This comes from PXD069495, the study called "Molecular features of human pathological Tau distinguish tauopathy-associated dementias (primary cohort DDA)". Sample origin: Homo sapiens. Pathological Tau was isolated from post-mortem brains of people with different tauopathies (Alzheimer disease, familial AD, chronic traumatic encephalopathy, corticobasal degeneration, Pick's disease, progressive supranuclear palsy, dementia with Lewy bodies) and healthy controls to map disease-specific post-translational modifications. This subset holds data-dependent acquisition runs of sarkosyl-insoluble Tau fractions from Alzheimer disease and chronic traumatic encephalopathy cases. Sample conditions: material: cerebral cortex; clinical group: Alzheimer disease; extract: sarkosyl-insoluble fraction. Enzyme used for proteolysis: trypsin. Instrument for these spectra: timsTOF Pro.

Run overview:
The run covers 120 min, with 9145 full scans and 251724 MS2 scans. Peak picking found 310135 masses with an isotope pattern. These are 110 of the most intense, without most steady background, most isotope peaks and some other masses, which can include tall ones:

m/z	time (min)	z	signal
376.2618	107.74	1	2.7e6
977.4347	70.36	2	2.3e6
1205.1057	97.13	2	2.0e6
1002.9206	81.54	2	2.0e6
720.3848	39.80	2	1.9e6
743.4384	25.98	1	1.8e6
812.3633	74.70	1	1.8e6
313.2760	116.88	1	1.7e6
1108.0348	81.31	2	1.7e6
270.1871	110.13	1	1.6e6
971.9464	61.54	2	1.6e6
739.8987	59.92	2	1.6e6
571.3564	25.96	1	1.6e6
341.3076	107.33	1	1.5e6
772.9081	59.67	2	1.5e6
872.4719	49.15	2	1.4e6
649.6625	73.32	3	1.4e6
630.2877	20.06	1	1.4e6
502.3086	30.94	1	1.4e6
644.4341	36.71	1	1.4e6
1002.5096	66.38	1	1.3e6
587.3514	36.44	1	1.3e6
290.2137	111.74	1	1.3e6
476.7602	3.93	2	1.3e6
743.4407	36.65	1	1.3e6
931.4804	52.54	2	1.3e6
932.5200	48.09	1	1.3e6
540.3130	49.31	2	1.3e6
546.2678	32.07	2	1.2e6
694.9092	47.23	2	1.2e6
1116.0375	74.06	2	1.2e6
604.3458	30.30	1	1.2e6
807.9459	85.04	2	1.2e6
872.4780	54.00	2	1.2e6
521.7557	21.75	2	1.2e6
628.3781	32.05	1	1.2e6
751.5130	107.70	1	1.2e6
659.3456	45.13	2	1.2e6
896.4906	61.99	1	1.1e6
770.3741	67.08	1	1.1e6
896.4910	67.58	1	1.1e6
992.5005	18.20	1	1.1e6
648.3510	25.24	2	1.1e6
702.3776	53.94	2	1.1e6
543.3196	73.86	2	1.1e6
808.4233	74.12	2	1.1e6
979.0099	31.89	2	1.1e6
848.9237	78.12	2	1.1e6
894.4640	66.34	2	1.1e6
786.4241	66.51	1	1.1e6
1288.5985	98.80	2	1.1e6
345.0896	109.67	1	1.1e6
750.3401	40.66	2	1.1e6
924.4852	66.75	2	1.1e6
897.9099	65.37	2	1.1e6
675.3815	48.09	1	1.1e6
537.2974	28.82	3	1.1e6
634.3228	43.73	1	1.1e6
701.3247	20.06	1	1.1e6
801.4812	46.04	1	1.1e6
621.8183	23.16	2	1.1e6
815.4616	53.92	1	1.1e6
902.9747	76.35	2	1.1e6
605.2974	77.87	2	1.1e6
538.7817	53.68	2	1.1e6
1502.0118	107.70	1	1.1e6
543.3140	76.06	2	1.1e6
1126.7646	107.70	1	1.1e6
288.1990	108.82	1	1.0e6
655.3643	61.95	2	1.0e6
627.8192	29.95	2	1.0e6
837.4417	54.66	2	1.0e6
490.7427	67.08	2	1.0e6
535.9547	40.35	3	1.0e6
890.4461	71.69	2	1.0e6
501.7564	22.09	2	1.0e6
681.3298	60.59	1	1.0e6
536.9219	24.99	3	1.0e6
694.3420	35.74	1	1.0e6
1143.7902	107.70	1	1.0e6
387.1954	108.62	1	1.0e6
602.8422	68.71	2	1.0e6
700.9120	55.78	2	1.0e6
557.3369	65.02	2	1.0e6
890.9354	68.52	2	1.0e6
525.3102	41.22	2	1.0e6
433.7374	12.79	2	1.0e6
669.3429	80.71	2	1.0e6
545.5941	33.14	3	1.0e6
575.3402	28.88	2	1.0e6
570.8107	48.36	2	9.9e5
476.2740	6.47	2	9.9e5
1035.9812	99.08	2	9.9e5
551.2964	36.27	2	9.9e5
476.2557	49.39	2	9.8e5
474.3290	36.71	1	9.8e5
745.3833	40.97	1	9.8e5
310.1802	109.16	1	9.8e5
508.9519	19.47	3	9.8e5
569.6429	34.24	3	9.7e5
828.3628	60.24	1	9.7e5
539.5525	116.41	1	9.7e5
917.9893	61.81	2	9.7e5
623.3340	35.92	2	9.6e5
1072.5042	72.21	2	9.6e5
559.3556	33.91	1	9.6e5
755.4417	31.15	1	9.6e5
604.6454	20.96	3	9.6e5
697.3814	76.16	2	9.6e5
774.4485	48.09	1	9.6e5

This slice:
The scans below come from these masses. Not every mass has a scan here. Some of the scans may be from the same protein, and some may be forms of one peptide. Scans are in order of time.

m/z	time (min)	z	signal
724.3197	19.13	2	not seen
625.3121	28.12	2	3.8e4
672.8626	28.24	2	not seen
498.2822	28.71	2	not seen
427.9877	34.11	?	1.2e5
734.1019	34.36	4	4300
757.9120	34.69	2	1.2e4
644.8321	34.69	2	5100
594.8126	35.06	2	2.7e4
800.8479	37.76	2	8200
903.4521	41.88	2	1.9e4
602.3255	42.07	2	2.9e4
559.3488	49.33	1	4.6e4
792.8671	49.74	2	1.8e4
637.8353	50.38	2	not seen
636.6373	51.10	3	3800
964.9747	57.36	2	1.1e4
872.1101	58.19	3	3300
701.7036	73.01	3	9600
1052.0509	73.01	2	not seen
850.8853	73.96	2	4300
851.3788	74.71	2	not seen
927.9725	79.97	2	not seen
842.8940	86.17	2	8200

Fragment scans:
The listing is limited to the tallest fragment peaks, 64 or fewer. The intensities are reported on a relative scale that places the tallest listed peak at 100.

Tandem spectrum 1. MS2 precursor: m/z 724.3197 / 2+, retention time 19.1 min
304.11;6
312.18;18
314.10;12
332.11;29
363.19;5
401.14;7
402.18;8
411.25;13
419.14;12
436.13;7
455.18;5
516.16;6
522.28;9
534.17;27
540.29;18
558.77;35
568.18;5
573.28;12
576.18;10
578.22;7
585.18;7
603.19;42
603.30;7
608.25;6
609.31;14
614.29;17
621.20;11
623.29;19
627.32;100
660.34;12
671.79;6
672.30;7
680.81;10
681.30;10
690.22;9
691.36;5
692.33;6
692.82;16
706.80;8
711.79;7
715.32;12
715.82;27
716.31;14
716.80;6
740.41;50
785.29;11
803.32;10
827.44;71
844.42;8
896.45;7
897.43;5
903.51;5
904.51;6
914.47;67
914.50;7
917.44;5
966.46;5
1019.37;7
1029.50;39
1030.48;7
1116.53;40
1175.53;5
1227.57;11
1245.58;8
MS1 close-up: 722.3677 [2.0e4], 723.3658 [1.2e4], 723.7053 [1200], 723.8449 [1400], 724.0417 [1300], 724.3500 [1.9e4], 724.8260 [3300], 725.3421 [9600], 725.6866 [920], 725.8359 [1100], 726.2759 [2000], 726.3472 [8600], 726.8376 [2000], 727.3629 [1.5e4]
Ranking:
- SDESDSSLSEVHR (confidence 99%)
Source protein: Kinesin-like protein KIF21A (KIF21A, Q7Z4S6)
Fragment assignments: y2 +HR (312.18) | y3 +V (411.25) | y4 +E (540.29) | y5 +S (627.32) | y6 +L (740.41) | y7 +S (827.44) | y8 +S (914.47) | y9 +D (1029.50) | y10 +S (1116.53) | y10++ (558.77) | y11 +E (1245.58) | y11++ (623.29) | y12++ +D (680.81) | b3 +SDE (332.11) | b4 +S (419.14) | b5 +D (534.17) | b6 +S (621.20) | y4-H2O (522.28) | y5-H2O (609.31) | y11-H2O (1227.57) | y11-H2O++ (614.29) | y12-H2O++ (671.79) | b3-H2O (314.10) | b4-H2O (401.14) | b5-H2O (516.16) | b6-H2O (603.19) | b7-H2O (690.22) | b8-H2O (803.32) | b10-H2O (1019.37) | a3 (304.11) | p-H2O++ (715.32) | y12++ M+1 (681.30)

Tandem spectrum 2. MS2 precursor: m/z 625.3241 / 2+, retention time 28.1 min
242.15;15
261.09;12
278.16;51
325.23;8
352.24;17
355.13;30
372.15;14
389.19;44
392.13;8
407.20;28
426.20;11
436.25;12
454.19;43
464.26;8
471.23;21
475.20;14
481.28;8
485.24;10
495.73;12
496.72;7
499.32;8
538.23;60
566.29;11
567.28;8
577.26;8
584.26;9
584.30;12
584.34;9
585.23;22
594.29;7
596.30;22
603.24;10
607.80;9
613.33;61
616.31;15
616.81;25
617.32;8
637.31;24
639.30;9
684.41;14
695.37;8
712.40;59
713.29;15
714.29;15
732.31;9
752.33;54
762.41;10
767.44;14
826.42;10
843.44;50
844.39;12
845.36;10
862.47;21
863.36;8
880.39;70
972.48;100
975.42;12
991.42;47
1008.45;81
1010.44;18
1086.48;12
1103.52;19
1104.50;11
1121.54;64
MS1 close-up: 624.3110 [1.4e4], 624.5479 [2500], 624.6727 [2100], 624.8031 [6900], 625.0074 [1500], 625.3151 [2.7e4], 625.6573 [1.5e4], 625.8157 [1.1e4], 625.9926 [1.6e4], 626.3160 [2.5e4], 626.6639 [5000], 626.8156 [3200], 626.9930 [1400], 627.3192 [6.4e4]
Ranking:
- KLQQDVMEMK (confidence 99%)
Source protein: Kinesin-like protein KIF21A (KIF21A, Q7Z4S6)
Fragment assignments: y2 +MK (278.16) | y3 +E (407.20) | y4 +M (538.23) | y5 +V (637.31) | y6 +D (752.33) | y7 +Q (880.39) | y8 +Q (1008.45) | y9 +L (1121.54) | b5 (613.33) | b6 +V (712.40) | b7 +M (843.44) | b8 +E (972.48) | b9 +M (1103.52) | y3-H2O (389.19) | y7-NH3 (863.36) | y8-NH3 (991.42) | y8-H2O++ (495.73) | y9-NH3 (1104.50) | b3-H2O (352.24) | b4-NH3 (481.28) | b5-NH3 (596.30) | b6-NH3 (695.37) | b7-NH3 (826.42) | b9-NH3 (1086.48) | a6 (684.41) | p-H2O++ (616.31) | p-NH3++ (616.81) | internal ME (261.09) | internal MEM (392.13) | internal LQQD (485.24)

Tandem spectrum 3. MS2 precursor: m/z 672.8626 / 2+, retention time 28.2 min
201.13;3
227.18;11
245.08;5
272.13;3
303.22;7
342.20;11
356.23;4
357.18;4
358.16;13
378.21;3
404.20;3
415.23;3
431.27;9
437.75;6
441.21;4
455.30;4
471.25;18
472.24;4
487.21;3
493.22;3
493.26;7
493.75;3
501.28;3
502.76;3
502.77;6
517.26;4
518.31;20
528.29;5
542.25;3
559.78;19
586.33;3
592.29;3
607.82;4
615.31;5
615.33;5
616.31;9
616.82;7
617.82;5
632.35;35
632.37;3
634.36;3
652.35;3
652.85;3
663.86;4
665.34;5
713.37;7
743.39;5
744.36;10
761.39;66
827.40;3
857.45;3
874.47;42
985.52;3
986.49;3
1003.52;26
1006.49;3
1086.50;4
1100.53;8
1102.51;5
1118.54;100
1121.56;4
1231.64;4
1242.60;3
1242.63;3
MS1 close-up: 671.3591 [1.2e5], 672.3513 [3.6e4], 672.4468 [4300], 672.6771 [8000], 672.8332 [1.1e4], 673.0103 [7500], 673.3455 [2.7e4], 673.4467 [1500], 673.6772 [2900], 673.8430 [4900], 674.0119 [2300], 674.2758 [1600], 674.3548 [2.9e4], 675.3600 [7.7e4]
Ranking:
- LIDELENSQKR (confidence 99%)
Source protein: Kinesin-like protein KIF21A (KIF21A, Q7Z4S6)
Fragment assignments: y2 +KR (303.22) | y3 +Q (431.27) | y4 +S (518.31) | y5 +N (632.35) | y6 +E (761.39) | y7 +L (874.47) | y7++ (437.75) | y8 +E (1003.52) | y9 +D (1118.54) | y9++ (559.78) | y10 +I (1231.64) | y10++ (616.31) | b2 +LI (227.18) | b3 +D (342.20) | b4 +E (471.25) | b6 +LE (713.37) | b7 +N (827.40) | y4-NH3 (501.28) | y5-NH3 (615.33) | y6-H2O (743.39) | y6-NH3 (744.36) | y7-NH3 (857.45) | y8-H2O (985.52) | y8-NH3 (986.49) | y8-H2O++ (493.26) | y8-NH3++ (493.75) | y9-H2O (1100.53) | p-H2O++ (663.86) | internal DE (245.08) | internal LEN (357.18) | internal IDE (358.16)

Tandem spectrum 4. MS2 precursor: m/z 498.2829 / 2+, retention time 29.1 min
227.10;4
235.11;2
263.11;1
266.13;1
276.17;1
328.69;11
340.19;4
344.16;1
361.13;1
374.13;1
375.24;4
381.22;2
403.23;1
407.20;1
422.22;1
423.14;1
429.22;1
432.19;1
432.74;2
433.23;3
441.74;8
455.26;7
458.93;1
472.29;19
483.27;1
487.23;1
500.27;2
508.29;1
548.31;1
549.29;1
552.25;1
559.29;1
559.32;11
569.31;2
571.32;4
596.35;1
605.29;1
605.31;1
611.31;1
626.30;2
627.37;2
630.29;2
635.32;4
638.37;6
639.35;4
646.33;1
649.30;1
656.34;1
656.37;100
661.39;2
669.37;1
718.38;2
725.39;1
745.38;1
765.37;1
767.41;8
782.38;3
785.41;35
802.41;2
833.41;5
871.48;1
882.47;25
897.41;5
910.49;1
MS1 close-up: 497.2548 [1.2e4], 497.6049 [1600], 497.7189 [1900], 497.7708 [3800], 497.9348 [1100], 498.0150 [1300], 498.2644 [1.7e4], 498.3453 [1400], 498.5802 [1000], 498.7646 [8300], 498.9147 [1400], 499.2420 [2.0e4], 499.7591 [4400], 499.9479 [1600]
Ranking:
- IPEPSPVTR (confidence 99%)
Source protein: Kinesin-like protein KIF21A (KIF21A, Q7Z4S6)
Fragment assignments: y2 +TR (276.17) | y3 +V (375.24) | y4 +P (472.29) | y5 +S (559.32) | y6 +P (656.37) | y6++ (328.69) | y7 +E (785.41) | y8 +P (882.47) | y8++ (441.74) | b3 +IPE (340.19) | y4-NH3 (455.26) | y6-H2O (638.37) | y6-NH3 (639.35) | y7-H2O (767.41) | y8-H2O++ (432.74) | internal PE (227.10) | internal PSPV (381.22)

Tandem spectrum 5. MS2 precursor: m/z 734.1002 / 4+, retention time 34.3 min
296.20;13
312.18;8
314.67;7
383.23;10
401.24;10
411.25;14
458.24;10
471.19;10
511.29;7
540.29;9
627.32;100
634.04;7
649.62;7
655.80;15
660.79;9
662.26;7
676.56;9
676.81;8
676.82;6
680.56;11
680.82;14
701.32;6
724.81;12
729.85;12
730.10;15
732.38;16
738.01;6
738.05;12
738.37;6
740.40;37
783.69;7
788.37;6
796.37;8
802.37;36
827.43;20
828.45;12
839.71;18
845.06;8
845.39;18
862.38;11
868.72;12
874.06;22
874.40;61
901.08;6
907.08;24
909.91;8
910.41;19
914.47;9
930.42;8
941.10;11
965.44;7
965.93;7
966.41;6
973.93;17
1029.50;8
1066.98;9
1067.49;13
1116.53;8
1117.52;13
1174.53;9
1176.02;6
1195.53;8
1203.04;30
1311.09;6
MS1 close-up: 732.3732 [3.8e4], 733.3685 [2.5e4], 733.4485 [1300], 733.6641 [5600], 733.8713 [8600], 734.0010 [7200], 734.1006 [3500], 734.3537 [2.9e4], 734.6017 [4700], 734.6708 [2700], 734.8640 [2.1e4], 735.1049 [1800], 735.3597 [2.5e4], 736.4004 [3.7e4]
Relative to scan 1, this peptide measures about 1485.75 Da heavier. Shared peaks include that scan's y3, y4, y5, y6, y7, y8, y9 and y10.
Ranking:
- LTVSQGNTSVQQDKSDESDSSLSEVHR (confidence 99%)
Source protein: Kinesin-like protein KIF21A (KIF21A, Q7Z4S6)
Fragment assignments: y2 +HR (312.18) | y3 +V (411.25) | y4 +E (540.29) | y5 +S (627.32) | y6 +L (740.40) | y7 +S (827.43) | y8 +S (914.47) | y9 +D (1029.50) | y10 +S (1116.53) | y14++ (788.37) | y16++ +QD (909.91) | y17++ +Q (973.93) | y17+++ (649.62) | y19++ +SV (1066.98) | y20++ +T (1117.52) | y21++ +N (1174.53) | y22++ +G (1203.04) | y22+++ (802.37) | y23+++ +Q (845.06) | y24+++ +S (874.06) | y24++++ (655.80) | y25+++ +V (907.08) | y25++++ (680.56) | b4 (401.24) | y17-NH3++ (965.44) | b3-H2O (296.20) | b4-H2O (383.23) | b5-H2O (511.29) | p-NH3++++ (729.85) | y25++++ M+1 (680.82) | p-NH3++++ M+1 (730.10) | y23+++ M+1 (845.39) | y24+++ M+1 (874.40)

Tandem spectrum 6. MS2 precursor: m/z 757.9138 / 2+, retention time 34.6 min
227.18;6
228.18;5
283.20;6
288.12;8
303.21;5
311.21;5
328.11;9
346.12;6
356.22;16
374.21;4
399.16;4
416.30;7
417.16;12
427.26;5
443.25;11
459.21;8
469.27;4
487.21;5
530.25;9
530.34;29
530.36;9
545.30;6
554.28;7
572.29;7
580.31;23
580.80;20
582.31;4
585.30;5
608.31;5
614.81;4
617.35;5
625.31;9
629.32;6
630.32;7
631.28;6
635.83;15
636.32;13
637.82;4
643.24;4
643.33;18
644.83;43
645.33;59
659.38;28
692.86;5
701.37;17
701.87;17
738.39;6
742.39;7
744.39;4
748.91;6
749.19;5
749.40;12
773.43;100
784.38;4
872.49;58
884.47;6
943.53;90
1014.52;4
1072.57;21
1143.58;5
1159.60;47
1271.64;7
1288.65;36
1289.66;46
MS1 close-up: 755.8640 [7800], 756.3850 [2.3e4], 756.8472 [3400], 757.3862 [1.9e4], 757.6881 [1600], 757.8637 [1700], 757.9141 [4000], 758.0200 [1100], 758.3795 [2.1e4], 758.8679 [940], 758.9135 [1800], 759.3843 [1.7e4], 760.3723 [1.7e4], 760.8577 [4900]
Ranking:
- LLESEAVNENLRK (confidence 99%)
Source protein: Kinesin-like protein KIF21A (KIF21A, Q7Z4S6)
Fragment assignments: y2 +RK (303.21) | y3 +L (416.30) | y4 +N (530.34) | y5 +E (659.38) | y6 +N (773.43) | y7 +V (872.49) | y8 +A (943.53) | y9 +E (1072.57) | y10 +S (1159.60) | y10++ (580.31) | y11 +E (1288.65) | y11++ (644.83) | y12++ +L (701.37) | b2 +LL (227.18) | b3 +E (356.22) | b4 +S (443.25) | b5 +E (572.29) | b6 +A (643.33) | b7 +V (742.39) | y11-NH3 (1271.64) | y11-H2O++ (635.83) | y11-NH3++ (636.32) | y12-NH3++ (692.86) | b5-H2O (554.28) | b6-H2O (625.31) | p-H2O++ (748.91) | p-NH3++ (749.40) | internal SEA (288.12) | internal ESE-H2O (328.11) | internal ESE (346.12) | internal ESEA (417.16) | internal LESE (459.21) | y11++ M+1 (645.33) | y12++ M+1 (701.87) | y11 M+1 (1289.66)

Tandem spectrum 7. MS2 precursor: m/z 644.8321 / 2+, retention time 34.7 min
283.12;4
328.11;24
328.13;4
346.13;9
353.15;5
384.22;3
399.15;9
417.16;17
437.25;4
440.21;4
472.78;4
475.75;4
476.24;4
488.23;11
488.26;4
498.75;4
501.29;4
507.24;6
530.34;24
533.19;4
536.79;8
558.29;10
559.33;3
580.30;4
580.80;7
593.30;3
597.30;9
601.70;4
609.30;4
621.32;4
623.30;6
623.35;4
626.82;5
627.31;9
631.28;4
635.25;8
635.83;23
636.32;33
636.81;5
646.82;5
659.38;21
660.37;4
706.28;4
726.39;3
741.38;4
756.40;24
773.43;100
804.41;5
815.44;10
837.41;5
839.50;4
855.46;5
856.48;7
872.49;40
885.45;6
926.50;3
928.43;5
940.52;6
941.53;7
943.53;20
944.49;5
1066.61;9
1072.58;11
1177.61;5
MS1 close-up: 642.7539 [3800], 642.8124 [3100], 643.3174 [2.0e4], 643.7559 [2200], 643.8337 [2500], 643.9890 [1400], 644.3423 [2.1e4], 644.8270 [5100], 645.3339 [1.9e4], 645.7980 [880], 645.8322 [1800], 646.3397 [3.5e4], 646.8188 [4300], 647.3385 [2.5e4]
Relative to scan 6, the neutral mass is about 226.16 Da lighter. Shared peaks include scan 6's y4, y5, y6, y7, y8, y9 and y10++. Shifted by that mass: that scan's b5 to 346.13 (b3 here), b6 to 417.16 (b4 here).
Ranking:
- ESEAVNENLRK (confidence 99%)
Source protein: Kinesin-like protein KIF21A (KIF21A, Q7Z4S6)
Fragment assignments: y4 (530.34) | y5 +E (659.38) | y6 +N (773.43) | y7 +V (872.49) | y8 +A (943.53) | y9 +E (1072.58) | y9++ (536.79) | y10++ +S (580.30) | b3 +ESE (346.13) | b4 +A (417.16) | y6-NH3 (756.40) | y7-NH3 (855.46) | y8-NH3 (926.50) | b3-H2O (328.11) | b4-H2O (399.15) | p-H2O++ (635.83) | p-NH3++ (636.32)

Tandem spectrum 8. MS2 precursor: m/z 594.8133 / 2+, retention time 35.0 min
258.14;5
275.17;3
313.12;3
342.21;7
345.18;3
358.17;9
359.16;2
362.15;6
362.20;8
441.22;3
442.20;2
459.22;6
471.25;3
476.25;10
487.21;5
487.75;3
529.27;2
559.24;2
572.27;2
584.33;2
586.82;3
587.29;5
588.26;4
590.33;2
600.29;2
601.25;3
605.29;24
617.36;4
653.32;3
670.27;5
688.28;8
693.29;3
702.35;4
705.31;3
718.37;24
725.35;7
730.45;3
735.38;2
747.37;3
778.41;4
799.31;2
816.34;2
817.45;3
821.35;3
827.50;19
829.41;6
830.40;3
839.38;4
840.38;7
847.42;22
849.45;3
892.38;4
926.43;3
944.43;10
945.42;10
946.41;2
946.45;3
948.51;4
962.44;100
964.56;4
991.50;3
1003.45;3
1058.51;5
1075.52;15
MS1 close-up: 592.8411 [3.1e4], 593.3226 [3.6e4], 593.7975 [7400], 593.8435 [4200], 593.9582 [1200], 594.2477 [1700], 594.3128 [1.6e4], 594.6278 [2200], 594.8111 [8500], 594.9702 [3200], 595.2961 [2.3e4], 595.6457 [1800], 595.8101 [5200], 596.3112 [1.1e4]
Against scan 3, this peptide measures about 156.10 Da lighter. The peaks in common include scan 3's b3 and b4. Moved by the same mass: scan 3's y3 to 275.17 (y2 here), y4 to 362.20 (y3 here), y5 to 476.25 (y4 here), y6 to 605.29 (y5 here), y7 to 718.37 (y6 here).
Ranking:
- LIDELENSQK (confidence 99%)
Source protein: Kinesin-like protein KIF21A (KIF21A, Q7Z4S6)
Fragment assignments: y2 +QK (275.17) | y3 +S (362.20) | y4 +N (476.25) | y5 +E (605.29) | y6 +L (718.37) | y7 +E (847.42) | y8 +D (962.44) | y9 +I (1075.52) | b3 +LID (342.21) | b4 +E (471.25) | b5 +L (584.33) | y2-NH3 (258.14) | y3-NH3 (345.18) | y4-NH3 (459.22) | y5-H2O (587.29) | y5-NH3 (588.26) | y7-H2O (829.41) | y7-NH3 (830.40) | y8-H2O (944.43) | y8-NH3 (945.42) | y9-NH3 (1058.51) | y9-H2O++ (529.27) | internal DELE (487.21)

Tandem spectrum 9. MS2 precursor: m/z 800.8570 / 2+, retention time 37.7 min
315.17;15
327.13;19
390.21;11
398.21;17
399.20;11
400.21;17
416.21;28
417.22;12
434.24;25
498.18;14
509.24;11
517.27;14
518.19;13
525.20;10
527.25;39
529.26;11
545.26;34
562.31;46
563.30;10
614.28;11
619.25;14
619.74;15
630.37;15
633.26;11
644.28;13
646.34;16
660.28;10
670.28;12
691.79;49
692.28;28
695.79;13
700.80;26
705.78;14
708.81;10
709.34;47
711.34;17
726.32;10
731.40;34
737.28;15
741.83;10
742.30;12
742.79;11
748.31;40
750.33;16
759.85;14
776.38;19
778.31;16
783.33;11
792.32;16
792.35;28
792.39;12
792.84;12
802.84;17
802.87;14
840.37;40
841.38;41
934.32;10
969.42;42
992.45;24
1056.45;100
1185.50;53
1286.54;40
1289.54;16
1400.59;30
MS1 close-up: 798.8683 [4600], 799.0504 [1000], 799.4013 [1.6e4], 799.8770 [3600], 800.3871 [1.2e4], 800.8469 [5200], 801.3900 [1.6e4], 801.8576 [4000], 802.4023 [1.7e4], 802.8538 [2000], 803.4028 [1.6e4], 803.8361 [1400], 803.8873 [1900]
Ranking:
- TVNTESEMM[+15.9949]QC[+71.0371]LK (confidence 95%)
Source protein: Kinesin-like protein KIF21A (KIF21A, Q7Z4S6)
Fragment assignments: y3 +C[+71.0371]LK (434.24) | y4 +Q (562.31) | y5 +M[+15.9949] (709.34) | y6 +M (840.37) | y7 +E (969.42) | y8 +S (1056.45) | y9 +E (1185.50) | y10 +T (1286.54) | y11 +N (1400.59) | y11++ (700.80) | y12++ +V (750.33) | b3 +TVN (315.17) | b4 +T (416.21) | b5 +E (545.26) | y3-NH3 (417.22) | y6-CH4SO (776.38) | y11-H2O++ (691.79) | y11-NH3++ (692.28) | y12-NH3++ (741.83) | b4-H2O (398.21) | b5-H2O (527.25) | b6-H2O (614.28) | a5 (517.27) | p-NH3++ (792.35) | y6 M+1 (841.38)

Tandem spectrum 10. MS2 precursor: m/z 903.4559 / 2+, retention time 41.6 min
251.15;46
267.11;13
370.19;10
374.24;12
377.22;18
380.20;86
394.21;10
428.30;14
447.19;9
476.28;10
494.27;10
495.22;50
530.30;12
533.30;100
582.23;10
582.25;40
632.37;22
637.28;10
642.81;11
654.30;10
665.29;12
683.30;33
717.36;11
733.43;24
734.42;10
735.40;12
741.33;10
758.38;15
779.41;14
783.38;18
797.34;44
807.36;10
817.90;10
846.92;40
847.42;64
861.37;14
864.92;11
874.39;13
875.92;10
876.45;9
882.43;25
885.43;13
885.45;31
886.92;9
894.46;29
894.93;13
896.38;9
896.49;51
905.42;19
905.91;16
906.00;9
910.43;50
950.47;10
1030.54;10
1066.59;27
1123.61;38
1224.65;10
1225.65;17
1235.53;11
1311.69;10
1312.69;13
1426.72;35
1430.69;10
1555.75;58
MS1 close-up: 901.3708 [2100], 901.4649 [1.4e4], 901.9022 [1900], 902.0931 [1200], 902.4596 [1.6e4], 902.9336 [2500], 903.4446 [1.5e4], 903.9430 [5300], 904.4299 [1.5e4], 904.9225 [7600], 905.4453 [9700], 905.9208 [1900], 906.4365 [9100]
Ranking:
- IHEDSTGGIYTVGVTTR (confidence 99%)
Source protein: Kinesin-like protein KIF21A (KIF21A, Q7Z4S6)
Fragment assignments: y3 +TTR (377.22) | y4 +V (476.28) | y5 +G (533.30) | y6 +V (632.37) | y7 +T (733.43) | y8 +Y (896.49) | y10 +GI (1066.59) | y11 +G (1123.61) | y12 +T (1224.65) | y13 +S (1311.69) | y14 +D (1426.72) | y15 +E (1555.75) | y16++ +H (846.92) | b2 +IH (251.15) | b3 +E (380.20) | b4 +D (495.22) | b5 +S (582.25) | b6 +T (683.30) | b8 +GG (797.34) | b9 +I (910.43) | b6-H2O (665.29) | a9 (882.43) | p-H2O++ (894.46) | p-NH3++ (894.93) | internal HE (267.11) | y16++ M+1 (847.42) | y13 M+1 (1312.69)

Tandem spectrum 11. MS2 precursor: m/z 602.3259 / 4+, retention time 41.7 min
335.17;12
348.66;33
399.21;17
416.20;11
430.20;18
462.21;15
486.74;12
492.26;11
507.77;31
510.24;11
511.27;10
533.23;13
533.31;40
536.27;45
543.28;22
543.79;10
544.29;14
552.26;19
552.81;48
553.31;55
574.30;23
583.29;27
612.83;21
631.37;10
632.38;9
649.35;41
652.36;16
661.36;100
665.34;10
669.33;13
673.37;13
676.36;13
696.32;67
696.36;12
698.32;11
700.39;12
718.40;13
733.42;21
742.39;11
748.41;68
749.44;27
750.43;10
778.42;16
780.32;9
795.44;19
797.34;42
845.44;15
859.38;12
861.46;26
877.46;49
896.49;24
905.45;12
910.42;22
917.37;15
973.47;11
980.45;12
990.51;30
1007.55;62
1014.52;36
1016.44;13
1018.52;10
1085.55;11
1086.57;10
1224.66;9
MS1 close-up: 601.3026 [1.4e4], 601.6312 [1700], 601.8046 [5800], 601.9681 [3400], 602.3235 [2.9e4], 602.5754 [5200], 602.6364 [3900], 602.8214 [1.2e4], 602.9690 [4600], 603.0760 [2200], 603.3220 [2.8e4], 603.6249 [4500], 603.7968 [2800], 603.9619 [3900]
Ranking:
- KSNIRIHEDSTGGIYTVGVTTR isolated at M+2 (confidence 80%)
Source protein: Kinesin-like protein KIF21A (KIF21A, Q7Z4S6), if the peptide is right
Fragment assignments: y5 (533.31) | y7 +TV (733.42) | y8 +Y (896.49) | y12 (1224.66) | y12++ (612.83) | b19++ (1014.52) | y11-H2O++ (553.31) | y20-NH3++ (1086.57)

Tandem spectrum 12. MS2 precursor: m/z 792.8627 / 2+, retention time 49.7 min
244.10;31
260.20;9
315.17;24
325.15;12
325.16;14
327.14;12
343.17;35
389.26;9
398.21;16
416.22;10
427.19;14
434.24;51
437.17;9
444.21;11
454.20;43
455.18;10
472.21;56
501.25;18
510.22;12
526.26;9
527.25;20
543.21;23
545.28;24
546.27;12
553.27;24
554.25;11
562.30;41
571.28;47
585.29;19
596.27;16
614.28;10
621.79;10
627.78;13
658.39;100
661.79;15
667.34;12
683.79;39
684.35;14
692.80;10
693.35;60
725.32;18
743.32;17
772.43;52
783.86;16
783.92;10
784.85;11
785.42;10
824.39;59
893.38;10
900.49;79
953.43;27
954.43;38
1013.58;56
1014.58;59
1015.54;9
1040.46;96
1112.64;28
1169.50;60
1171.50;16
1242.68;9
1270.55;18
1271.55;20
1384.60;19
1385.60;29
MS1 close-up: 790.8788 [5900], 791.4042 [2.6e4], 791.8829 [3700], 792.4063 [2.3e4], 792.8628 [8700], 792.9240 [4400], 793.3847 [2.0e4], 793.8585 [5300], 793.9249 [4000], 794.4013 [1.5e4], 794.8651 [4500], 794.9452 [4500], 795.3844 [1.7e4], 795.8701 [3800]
Against scan 9, this peptide measures about 15.99 Da lighter. The peaks in common include scan 9's b3, b4, y3 and y4. Moved by the same mass: that scan's y5 to 693.35, y6 to 824.39, y7 to 953.43, y8 to 1040.46, y9 to 1169.50.
Ranking:
- TVNTESEMMQC[+71.0371]LK (confidence 99%)
Source protein: Kinesin-like protein KIF21A (KIF21A, Q7Z4S6)
Fragment assignments: y2 +LK (260.20) | y3 +C[+71.0371] (434.24) | y4 +Q (562.30) | y5 +M (693.35) | y6 +M (824.39) | y7 +E (953.43) | y8 +S (1040.46) | y9 +E (1169.50) | y10 +T (1270.55) | y11 +N (1384.60) | y11++ (692.80) | b3 +TVN (315.17) | b4 +T (416.22) | y4-NH3 (545.28) | y11-H2O++ (683.79) | b4-H2O (398.21) | b5-H2O (527.25) | b6-H2O (614.28) | b7-H2O (743.32) | p-H2O++ (783.86) | internal VNTE (444.21) | y10 M+1 (1271.55) | y11 M+1 (1385.60)
Looks chimeric with: EVNEVIQNPATITR (2+), giving b4 (472.21) | b5 (571.28) | y6 (658.39) | y7 (772.43) | y8 (900.49) | y9 (1013.58) | y10 (1112.64)

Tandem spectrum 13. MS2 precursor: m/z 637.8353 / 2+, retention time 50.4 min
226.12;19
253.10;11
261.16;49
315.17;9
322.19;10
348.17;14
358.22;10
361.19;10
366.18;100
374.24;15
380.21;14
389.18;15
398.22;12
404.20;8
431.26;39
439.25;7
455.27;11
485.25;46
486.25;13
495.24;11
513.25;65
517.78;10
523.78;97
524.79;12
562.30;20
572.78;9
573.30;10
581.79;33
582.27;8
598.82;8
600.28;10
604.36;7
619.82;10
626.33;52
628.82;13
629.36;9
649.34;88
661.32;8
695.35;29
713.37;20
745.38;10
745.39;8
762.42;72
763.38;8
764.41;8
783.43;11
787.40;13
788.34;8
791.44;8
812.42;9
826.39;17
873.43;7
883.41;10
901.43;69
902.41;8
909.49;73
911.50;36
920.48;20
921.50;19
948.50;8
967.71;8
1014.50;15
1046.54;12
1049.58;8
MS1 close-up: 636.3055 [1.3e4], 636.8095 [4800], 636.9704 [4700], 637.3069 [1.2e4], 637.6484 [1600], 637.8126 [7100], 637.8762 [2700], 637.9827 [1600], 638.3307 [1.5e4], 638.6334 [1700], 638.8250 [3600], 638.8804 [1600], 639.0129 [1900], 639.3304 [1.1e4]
Ranking:
- LDHFLSMGINK (confidence 99%)
Source protein: Kinesin-like protein KIF21A (KIF21A, Q7Z4S6)
Fragment assignments: y2 +NK (261.16) | y3 +I (374.24) | y4 +G (431.26) | y5 +M (562.30) | y6 +S (649.34) | y7 +L (762.42) | y8 +F (909.49) | y9 +H (1046.54) | y9++ (523.78) | b3 +LDH (366.18) | b4 +F (513.25) | b5 +L (626.33) | b6 +S (713.37) | b8 +MG (901.43) | b9 +I (1014.50) | y7-NH3 (745.39) | y10-NH3++ (572.78) | b3-H2O (348.17) | b4-H2O (495.24) | b6-H2O (695.35) | b7-H2O (826.39) | b8-H2O (883.41) | a4 (485.25) | a8 (873.43) | p-H2O++ (628.82) | internal LSMG (389.18) | internal HFL (398.22)

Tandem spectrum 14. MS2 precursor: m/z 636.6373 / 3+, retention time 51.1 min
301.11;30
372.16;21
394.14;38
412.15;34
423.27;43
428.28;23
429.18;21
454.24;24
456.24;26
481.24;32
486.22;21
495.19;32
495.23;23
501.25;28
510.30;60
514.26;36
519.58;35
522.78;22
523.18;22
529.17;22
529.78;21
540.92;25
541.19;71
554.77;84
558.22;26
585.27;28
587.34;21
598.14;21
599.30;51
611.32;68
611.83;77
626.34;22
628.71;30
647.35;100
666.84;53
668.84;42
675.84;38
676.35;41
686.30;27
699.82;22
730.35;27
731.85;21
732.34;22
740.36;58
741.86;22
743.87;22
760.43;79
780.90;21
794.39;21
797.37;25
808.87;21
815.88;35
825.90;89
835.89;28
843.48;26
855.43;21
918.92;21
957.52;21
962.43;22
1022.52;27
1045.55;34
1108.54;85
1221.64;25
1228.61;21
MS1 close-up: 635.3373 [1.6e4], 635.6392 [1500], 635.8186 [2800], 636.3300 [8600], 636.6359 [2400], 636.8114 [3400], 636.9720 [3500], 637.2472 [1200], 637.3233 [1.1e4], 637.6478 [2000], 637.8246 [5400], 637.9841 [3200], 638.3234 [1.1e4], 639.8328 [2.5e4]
Ranking:
- AGEGNEEISNM[+15.9949]IHSYIK (confidence 99%)
Source protein: Kinesin-like protein KIF21A (KIF21A, Q7Z4S6)
Fragment assignments: y4 (510.30) | y5 +H (647.35) | y6 +I (760.43) | y7++ +M[+15.9949] (454.24) | y9 +SN (1108.54) | y9++ (554.77) | y10 +I (1221.64) | y10++ (611.32) | y11++ +E (675.84) | y12++ +E (740.36) | y13++ +N (797.37) | y14++ +G (825.90) | y16++ +GE (918.92) | b5 (429.18) | b6 +E (558.22) | y7-CH4SO (843.48) | y8-CH4SO (957.52) | y11-H2O++ (666.84) | y12-NH3++ (731.85) | b5-NH3 (412.15) | b6-NH3 (541.19) | internal NEEI (486.22) | internal IHSY (501.25) | y10++ M+1 (611.83) | y11++ M+1 (676.35)

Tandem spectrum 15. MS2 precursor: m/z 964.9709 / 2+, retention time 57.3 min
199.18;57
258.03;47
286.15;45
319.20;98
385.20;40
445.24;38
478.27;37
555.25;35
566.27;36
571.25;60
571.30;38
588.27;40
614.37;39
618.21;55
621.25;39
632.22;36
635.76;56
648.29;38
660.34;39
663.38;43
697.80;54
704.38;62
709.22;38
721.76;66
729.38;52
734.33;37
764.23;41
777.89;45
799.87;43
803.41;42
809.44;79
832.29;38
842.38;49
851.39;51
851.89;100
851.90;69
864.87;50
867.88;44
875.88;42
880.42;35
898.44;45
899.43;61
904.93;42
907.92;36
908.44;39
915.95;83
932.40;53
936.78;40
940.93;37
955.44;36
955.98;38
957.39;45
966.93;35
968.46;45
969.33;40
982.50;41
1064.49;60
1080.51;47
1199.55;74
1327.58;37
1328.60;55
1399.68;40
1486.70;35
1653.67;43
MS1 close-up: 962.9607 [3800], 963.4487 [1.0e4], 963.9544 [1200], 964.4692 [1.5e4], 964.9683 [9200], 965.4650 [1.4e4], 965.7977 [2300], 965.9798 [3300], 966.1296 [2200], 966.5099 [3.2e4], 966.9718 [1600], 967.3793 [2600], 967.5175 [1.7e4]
Ranking:
- IISESAQM[+15.9949]NEFETLTAK isolated at M+1 (confidence 20%)
- IISESAQ[+0.9840]M[+15.9949]NEFETLTAK (confidence 10%)
Source protein: Kinesin-like protein KIF21A (KIF21A, Q7Z4S6), if the peptide is right
Fragment assignments for the leading candidate: y3 +TAK (319.20) | y7 (809.44) | y10 +M[+15.9949]NE (1199.55) | y15++ (851.39) | y16++ +I (907.92) | b7 (729.38) | y13-H2O++ (734.33) | y15-H2O++ (842.38) | a2 (199.18) | y15++ M+1 (851.89)

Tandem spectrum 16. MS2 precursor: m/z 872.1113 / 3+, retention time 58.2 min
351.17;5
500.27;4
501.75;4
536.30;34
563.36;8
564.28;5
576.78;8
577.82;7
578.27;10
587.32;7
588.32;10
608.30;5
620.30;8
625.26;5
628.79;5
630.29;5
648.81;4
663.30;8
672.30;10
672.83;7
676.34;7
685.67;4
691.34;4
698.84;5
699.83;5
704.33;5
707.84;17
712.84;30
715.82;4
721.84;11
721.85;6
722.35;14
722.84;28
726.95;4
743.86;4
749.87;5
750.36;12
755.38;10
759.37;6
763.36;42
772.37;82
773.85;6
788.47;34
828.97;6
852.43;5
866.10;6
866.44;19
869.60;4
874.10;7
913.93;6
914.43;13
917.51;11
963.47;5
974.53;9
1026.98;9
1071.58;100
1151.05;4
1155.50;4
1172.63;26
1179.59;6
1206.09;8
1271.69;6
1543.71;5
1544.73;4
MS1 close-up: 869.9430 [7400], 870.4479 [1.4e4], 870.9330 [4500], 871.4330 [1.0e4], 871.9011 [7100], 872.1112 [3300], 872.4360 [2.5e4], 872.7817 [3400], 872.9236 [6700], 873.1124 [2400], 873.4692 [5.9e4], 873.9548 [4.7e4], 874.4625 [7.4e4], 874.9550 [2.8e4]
Ranking:
- EKIEGC[+71.0371]HIC[+71.0371]TSVTPGEPQVFLGK (confidence 99%)
Source protein: Kinesin-like protein KIF21A (KIF21A, Q7Z4S6)
Fragment assignments: y5 (563.36) | y7 +PQ (788.47) | y8 +E (917.51) | y9 +G (974.53) | y10 +P (1071.58) | y10++ (536.30) | y11 +T (1172.63) | y12 +V (1271.69) | b4 (500.27) | b9++ (578.27) | b10++ +T (628.79) | b11++ +S (672.30) | b12++ +V (721.84) | b13 +T (1543.71) | b13++ (772.37) | b16++ +PGE (913.93) | b21++ (1206.09) | y11-H2O++ (577.82) | b8-H2O (963.47) | b11-H2O++ (663.30) | b12-H2O++ (712.84) | b13-H2O++ (763.36) | p-H2O+++ (866.10) | p-NH3+++ (866.44) | internal PGEPQV (608.30) | b16++ M+1 (914.43)

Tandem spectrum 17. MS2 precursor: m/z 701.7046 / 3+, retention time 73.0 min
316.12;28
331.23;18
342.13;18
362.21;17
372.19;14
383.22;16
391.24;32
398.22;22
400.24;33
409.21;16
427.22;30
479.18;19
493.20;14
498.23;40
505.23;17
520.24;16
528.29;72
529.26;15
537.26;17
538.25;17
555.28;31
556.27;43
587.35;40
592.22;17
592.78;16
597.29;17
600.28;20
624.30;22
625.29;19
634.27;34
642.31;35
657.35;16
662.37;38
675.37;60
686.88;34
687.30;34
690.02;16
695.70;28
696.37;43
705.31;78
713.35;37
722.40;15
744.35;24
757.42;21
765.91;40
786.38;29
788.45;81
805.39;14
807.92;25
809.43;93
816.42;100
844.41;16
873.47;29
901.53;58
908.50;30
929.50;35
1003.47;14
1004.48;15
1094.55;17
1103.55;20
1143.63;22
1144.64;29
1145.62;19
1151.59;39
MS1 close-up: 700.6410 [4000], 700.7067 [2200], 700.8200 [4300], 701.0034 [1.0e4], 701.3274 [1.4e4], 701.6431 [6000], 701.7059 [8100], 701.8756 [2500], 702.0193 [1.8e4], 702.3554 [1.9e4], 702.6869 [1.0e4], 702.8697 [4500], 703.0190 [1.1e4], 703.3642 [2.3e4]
Ranking:
- QTEITSATQNQLLFHMLK (confidence 99%)
Source protein: Kinesin-like protein KIF21A (KIF21A, Q7Z4S6)
Fragment assignments: y3 +MLK (391.24) | y4 +H (528.29) | y5 +F (675.37) | y6 +L (788.45) | y7 +L (901.53) | y9 +NQ (1143.63) | y11++ +TQ (686.88) | y12++ +A (722.40) | y13++ +S (765.91) | y14++ +T (816.42) | y14-NH3++ (807.92) | b3-NH3 (342.13) | b5-H2O (555.28) | b5-NH3 (556.27) | b6-H2O (642.31) | b7-H2O (713.35) | p-H2O+++ (695.70) | internal LFH (398.22) | internal LFHM (529.26) | y9 M+1 (1144.64)

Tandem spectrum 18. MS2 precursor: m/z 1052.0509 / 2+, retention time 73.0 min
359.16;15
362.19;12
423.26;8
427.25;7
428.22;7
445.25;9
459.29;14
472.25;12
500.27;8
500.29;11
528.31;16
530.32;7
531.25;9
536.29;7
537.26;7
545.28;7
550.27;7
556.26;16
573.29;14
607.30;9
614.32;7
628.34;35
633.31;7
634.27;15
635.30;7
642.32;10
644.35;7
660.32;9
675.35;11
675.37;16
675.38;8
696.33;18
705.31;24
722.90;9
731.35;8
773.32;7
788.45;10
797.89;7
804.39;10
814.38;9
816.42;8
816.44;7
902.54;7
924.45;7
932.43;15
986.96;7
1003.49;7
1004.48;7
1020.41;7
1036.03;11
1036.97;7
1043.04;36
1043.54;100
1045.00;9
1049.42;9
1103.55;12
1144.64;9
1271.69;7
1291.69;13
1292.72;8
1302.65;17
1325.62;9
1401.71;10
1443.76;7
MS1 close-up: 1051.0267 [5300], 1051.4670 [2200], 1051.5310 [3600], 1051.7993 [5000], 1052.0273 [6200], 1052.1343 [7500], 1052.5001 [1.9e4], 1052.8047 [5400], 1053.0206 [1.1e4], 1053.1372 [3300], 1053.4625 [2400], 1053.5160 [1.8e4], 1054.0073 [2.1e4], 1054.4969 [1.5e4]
Same neutral mass as scan 17, at another charge and at about the same time. Recurring here: scan 17's y5, y6 and y14++.
Ranking:
- QTEITSATQNQLLFHMLK (confidence 99%)
Source protein: Kinesin-like protein KIF21A (KIF21A, Q7Z4S6)
Fragment assignments: y4 (528.31) | y5 +F (675.37) | y6 +L (788.45) | y10 (1271.69) | y12 +AT (1443.76) | y14++ +TS (816.44) | b3 +QTE (359.16) | b4 +I (472.25) | b5 +T (573.29) | b6 +S (660.32) | b7 +A (731.35) | b5-NH3 (556.26) | b6-H2O (642.32) | p-H2O++ (1043.04) | p-NH3++ (1043.54)

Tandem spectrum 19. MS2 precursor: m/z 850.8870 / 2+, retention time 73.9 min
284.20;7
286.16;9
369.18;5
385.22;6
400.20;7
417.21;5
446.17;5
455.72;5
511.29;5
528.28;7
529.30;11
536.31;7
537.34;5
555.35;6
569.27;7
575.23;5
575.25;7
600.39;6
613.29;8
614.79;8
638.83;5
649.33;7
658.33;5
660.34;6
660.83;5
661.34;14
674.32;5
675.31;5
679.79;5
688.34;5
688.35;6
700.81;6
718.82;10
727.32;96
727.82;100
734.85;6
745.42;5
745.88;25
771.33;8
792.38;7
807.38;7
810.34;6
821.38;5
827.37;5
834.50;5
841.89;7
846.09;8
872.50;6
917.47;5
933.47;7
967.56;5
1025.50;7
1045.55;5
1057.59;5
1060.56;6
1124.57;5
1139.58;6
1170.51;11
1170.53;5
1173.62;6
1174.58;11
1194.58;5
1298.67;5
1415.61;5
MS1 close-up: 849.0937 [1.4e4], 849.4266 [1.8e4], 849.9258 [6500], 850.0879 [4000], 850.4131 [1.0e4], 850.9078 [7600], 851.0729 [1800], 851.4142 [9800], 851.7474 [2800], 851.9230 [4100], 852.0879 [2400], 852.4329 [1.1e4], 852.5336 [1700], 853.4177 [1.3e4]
Ranking:
- VWNMDTFM[+15.9949]PVGEMK (confidence 80%)
- VWNMDTFMPVGEM[+15.9949]K (confidence 10%)
Source protein: Kinesin-like protein KIF21A (KIF21A, Q7Z4S6)
Fragment assignments for the leading candidate: y6 (660.34) | y7 +M[+15.9949] (807.38) | y10 +DTF (1170.51) | y12 +NM (1415.61) | b2 +VW (286.16) | b3 +N (400.20) | p-H2O++ (841.89)

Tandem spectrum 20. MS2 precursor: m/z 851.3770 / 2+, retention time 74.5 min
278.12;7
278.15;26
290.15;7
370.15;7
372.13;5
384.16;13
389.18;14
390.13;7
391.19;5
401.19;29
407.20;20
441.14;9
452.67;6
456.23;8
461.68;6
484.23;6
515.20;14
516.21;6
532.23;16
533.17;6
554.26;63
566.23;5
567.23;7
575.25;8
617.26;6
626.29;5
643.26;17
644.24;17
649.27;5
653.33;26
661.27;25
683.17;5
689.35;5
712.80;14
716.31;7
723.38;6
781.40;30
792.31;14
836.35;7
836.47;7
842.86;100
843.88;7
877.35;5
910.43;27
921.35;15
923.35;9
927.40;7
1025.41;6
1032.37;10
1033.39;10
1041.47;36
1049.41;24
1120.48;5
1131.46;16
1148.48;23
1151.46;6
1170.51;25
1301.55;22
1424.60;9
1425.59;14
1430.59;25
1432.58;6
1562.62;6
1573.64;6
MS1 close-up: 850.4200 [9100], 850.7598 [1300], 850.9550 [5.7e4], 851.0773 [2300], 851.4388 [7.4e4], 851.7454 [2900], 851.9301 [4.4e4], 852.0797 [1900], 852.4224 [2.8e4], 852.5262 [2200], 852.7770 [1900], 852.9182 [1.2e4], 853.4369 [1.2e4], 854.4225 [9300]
Ranking: unassigned

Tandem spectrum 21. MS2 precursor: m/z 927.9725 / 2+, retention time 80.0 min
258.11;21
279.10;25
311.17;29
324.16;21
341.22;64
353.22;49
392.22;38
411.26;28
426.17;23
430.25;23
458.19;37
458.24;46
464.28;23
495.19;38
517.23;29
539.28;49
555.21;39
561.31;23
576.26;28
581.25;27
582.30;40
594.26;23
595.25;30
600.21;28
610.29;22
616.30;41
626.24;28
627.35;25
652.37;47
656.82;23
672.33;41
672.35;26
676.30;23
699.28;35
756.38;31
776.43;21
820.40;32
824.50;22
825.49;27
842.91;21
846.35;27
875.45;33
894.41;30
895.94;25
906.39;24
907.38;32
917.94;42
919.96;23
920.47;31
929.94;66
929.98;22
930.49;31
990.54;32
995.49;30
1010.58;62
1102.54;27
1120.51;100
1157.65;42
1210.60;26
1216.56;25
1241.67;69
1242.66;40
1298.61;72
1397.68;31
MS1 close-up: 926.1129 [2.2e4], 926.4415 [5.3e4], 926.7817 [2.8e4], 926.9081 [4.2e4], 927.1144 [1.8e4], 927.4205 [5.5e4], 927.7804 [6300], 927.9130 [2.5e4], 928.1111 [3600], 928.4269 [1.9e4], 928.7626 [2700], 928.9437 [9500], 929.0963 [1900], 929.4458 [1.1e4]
Ranking:
- AVLC[+71.0371]VDSTDDLLFTGSK (confidence 99%)
Source protein: Kinesin-like protein KIF21A (KIF21A, Q7Z4S6)
Fragment assignments: y4 (392.22) | y5 +F (539.28) | y6 +L (652.37) | y9 +DDL (995.49) | y12 +DST (1298.61) | y13 +V (1397.68) | y15++ +LC[+71.0371] (842.91) | b4 (458.24) | b6 +VD (672.33) | a4 (430.25)

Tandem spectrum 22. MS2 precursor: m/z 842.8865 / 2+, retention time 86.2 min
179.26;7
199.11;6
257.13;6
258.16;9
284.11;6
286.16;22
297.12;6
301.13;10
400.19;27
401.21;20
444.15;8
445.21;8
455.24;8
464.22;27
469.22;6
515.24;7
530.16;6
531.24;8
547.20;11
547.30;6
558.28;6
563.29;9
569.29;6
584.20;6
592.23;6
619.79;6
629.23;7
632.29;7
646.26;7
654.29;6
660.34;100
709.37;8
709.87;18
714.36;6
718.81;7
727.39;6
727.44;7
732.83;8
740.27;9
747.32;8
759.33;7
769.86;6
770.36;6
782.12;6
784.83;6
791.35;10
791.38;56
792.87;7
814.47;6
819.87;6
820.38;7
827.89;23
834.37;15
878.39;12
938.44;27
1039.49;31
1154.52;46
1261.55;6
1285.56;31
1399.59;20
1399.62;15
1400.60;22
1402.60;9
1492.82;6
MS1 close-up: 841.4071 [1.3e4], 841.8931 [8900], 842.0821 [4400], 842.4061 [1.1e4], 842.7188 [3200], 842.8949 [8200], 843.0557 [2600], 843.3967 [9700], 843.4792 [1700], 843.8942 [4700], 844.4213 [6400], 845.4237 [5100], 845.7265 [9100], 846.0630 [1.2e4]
Ranking:
- VWNMDTFMPVGEMK (confidence 99%)
Source protein: Kinesin-like protein KIF21A (KIF21A, Q7Z4S6)
Fragment assignments: y4 (464.22) | y5 +V (563.29) | y6 +P (660.34) | y7 +M (791.38) | y8 +F (938.44) | y9 +T (1039.49) | y10 +D (1154.52) | y11 +M (1285.56) | y12 +N (1399.59) | b2 +VW (286.16) | b3 +N (400.19) | b4 +M (531.24) | b5 +D (646.26) | b6 +T (747.32) | y13-NH3++ (784.83) | b5-NH3 (629.23) | b11-NH3 (1261.55) | a2 (258.16) | p-NH3++ (834.37) | internal WN (301.13) | y12 M+1 (1400.60)

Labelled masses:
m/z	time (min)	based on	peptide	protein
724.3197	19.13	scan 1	SDESDSSLSEVHR	KIF21A
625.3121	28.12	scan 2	KLQQDVMEMK	KIF21A
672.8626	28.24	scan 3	LIDELENSQKR	KIF21A
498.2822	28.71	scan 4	IPEPSPVTR	KIF21A
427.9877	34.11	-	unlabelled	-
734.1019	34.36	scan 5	LTVSQGNTSVQQDKSDESDSSLSEVHR	KIF21A
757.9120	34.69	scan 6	LLESEAVNENLRK	KIF21A
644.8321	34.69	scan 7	ESEAVNENLRK	KIF21A
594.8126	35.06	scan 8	LIDELENSQK	KIF21A
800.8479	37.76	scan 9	TVNTESEMM[+15.9949]QC[+71.0371]LK	KIF21A
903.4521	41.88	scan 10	IHEDSTGGIYTVGVTTR	KIF21A
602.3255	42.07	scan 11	KSNIRIHEDSTGGIYTVGVTTR isolated at M+2 (uncertain)	KIF21A, if the peptide is right
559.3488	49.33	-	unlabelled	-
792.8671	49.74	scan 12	TVNTESEMMQC[+71.0371]LK	KIF21A
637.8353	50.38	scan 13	LDHFLSMGINK	KIF21A
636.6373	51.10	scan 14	AGEGNEEISNM[+15.9949]IHSYIK	KIF21A
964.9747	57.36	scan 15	IISESAQM[+15.9949]NEFETLTAK isolated at M+1 (only a guess)	KIF21A, if the peptide is right
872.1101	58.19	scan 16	EKIEGC[+71.0371]HIC[+71.0371]TSVTPGEPQVFLGK	KIF21A
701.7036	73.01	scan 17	QTEITSATQNQLLFHMLK	KIF21A
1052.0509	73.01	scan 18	QTEITSATQNQLLFHMLK	KIF21A
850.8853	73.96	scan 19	VWNMDTFM[+15.9949]PVGEMK (site uncertain)	KIF21A
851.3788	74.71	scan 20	unlabelled	-
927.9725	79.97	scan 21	AVLC[+71.0371]VDSTDDLLFTGSK	KIF21A
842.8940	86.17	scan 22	VWNMDTFMPVGEMK	KIF21A

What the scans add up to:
- Scans 1, 2, 3, 4, 5, 6, 7, 8, 9, 10, 12, 13, 14, 16, 17, 18, 19, 21 and 22: 16 peptides of Kinesin-like protein KIF21A (KIF21A, Q7Z4S6). These scans cover residues 23-45, 177-206, 468-484, 493-505, 660-670, 758-767, 1041-1051, 1071-1088, 1235-1243, 1290-1316, 1349-1365 and 1610-1623 of its 1674 residues. Scans 11 and 15 may belong here too.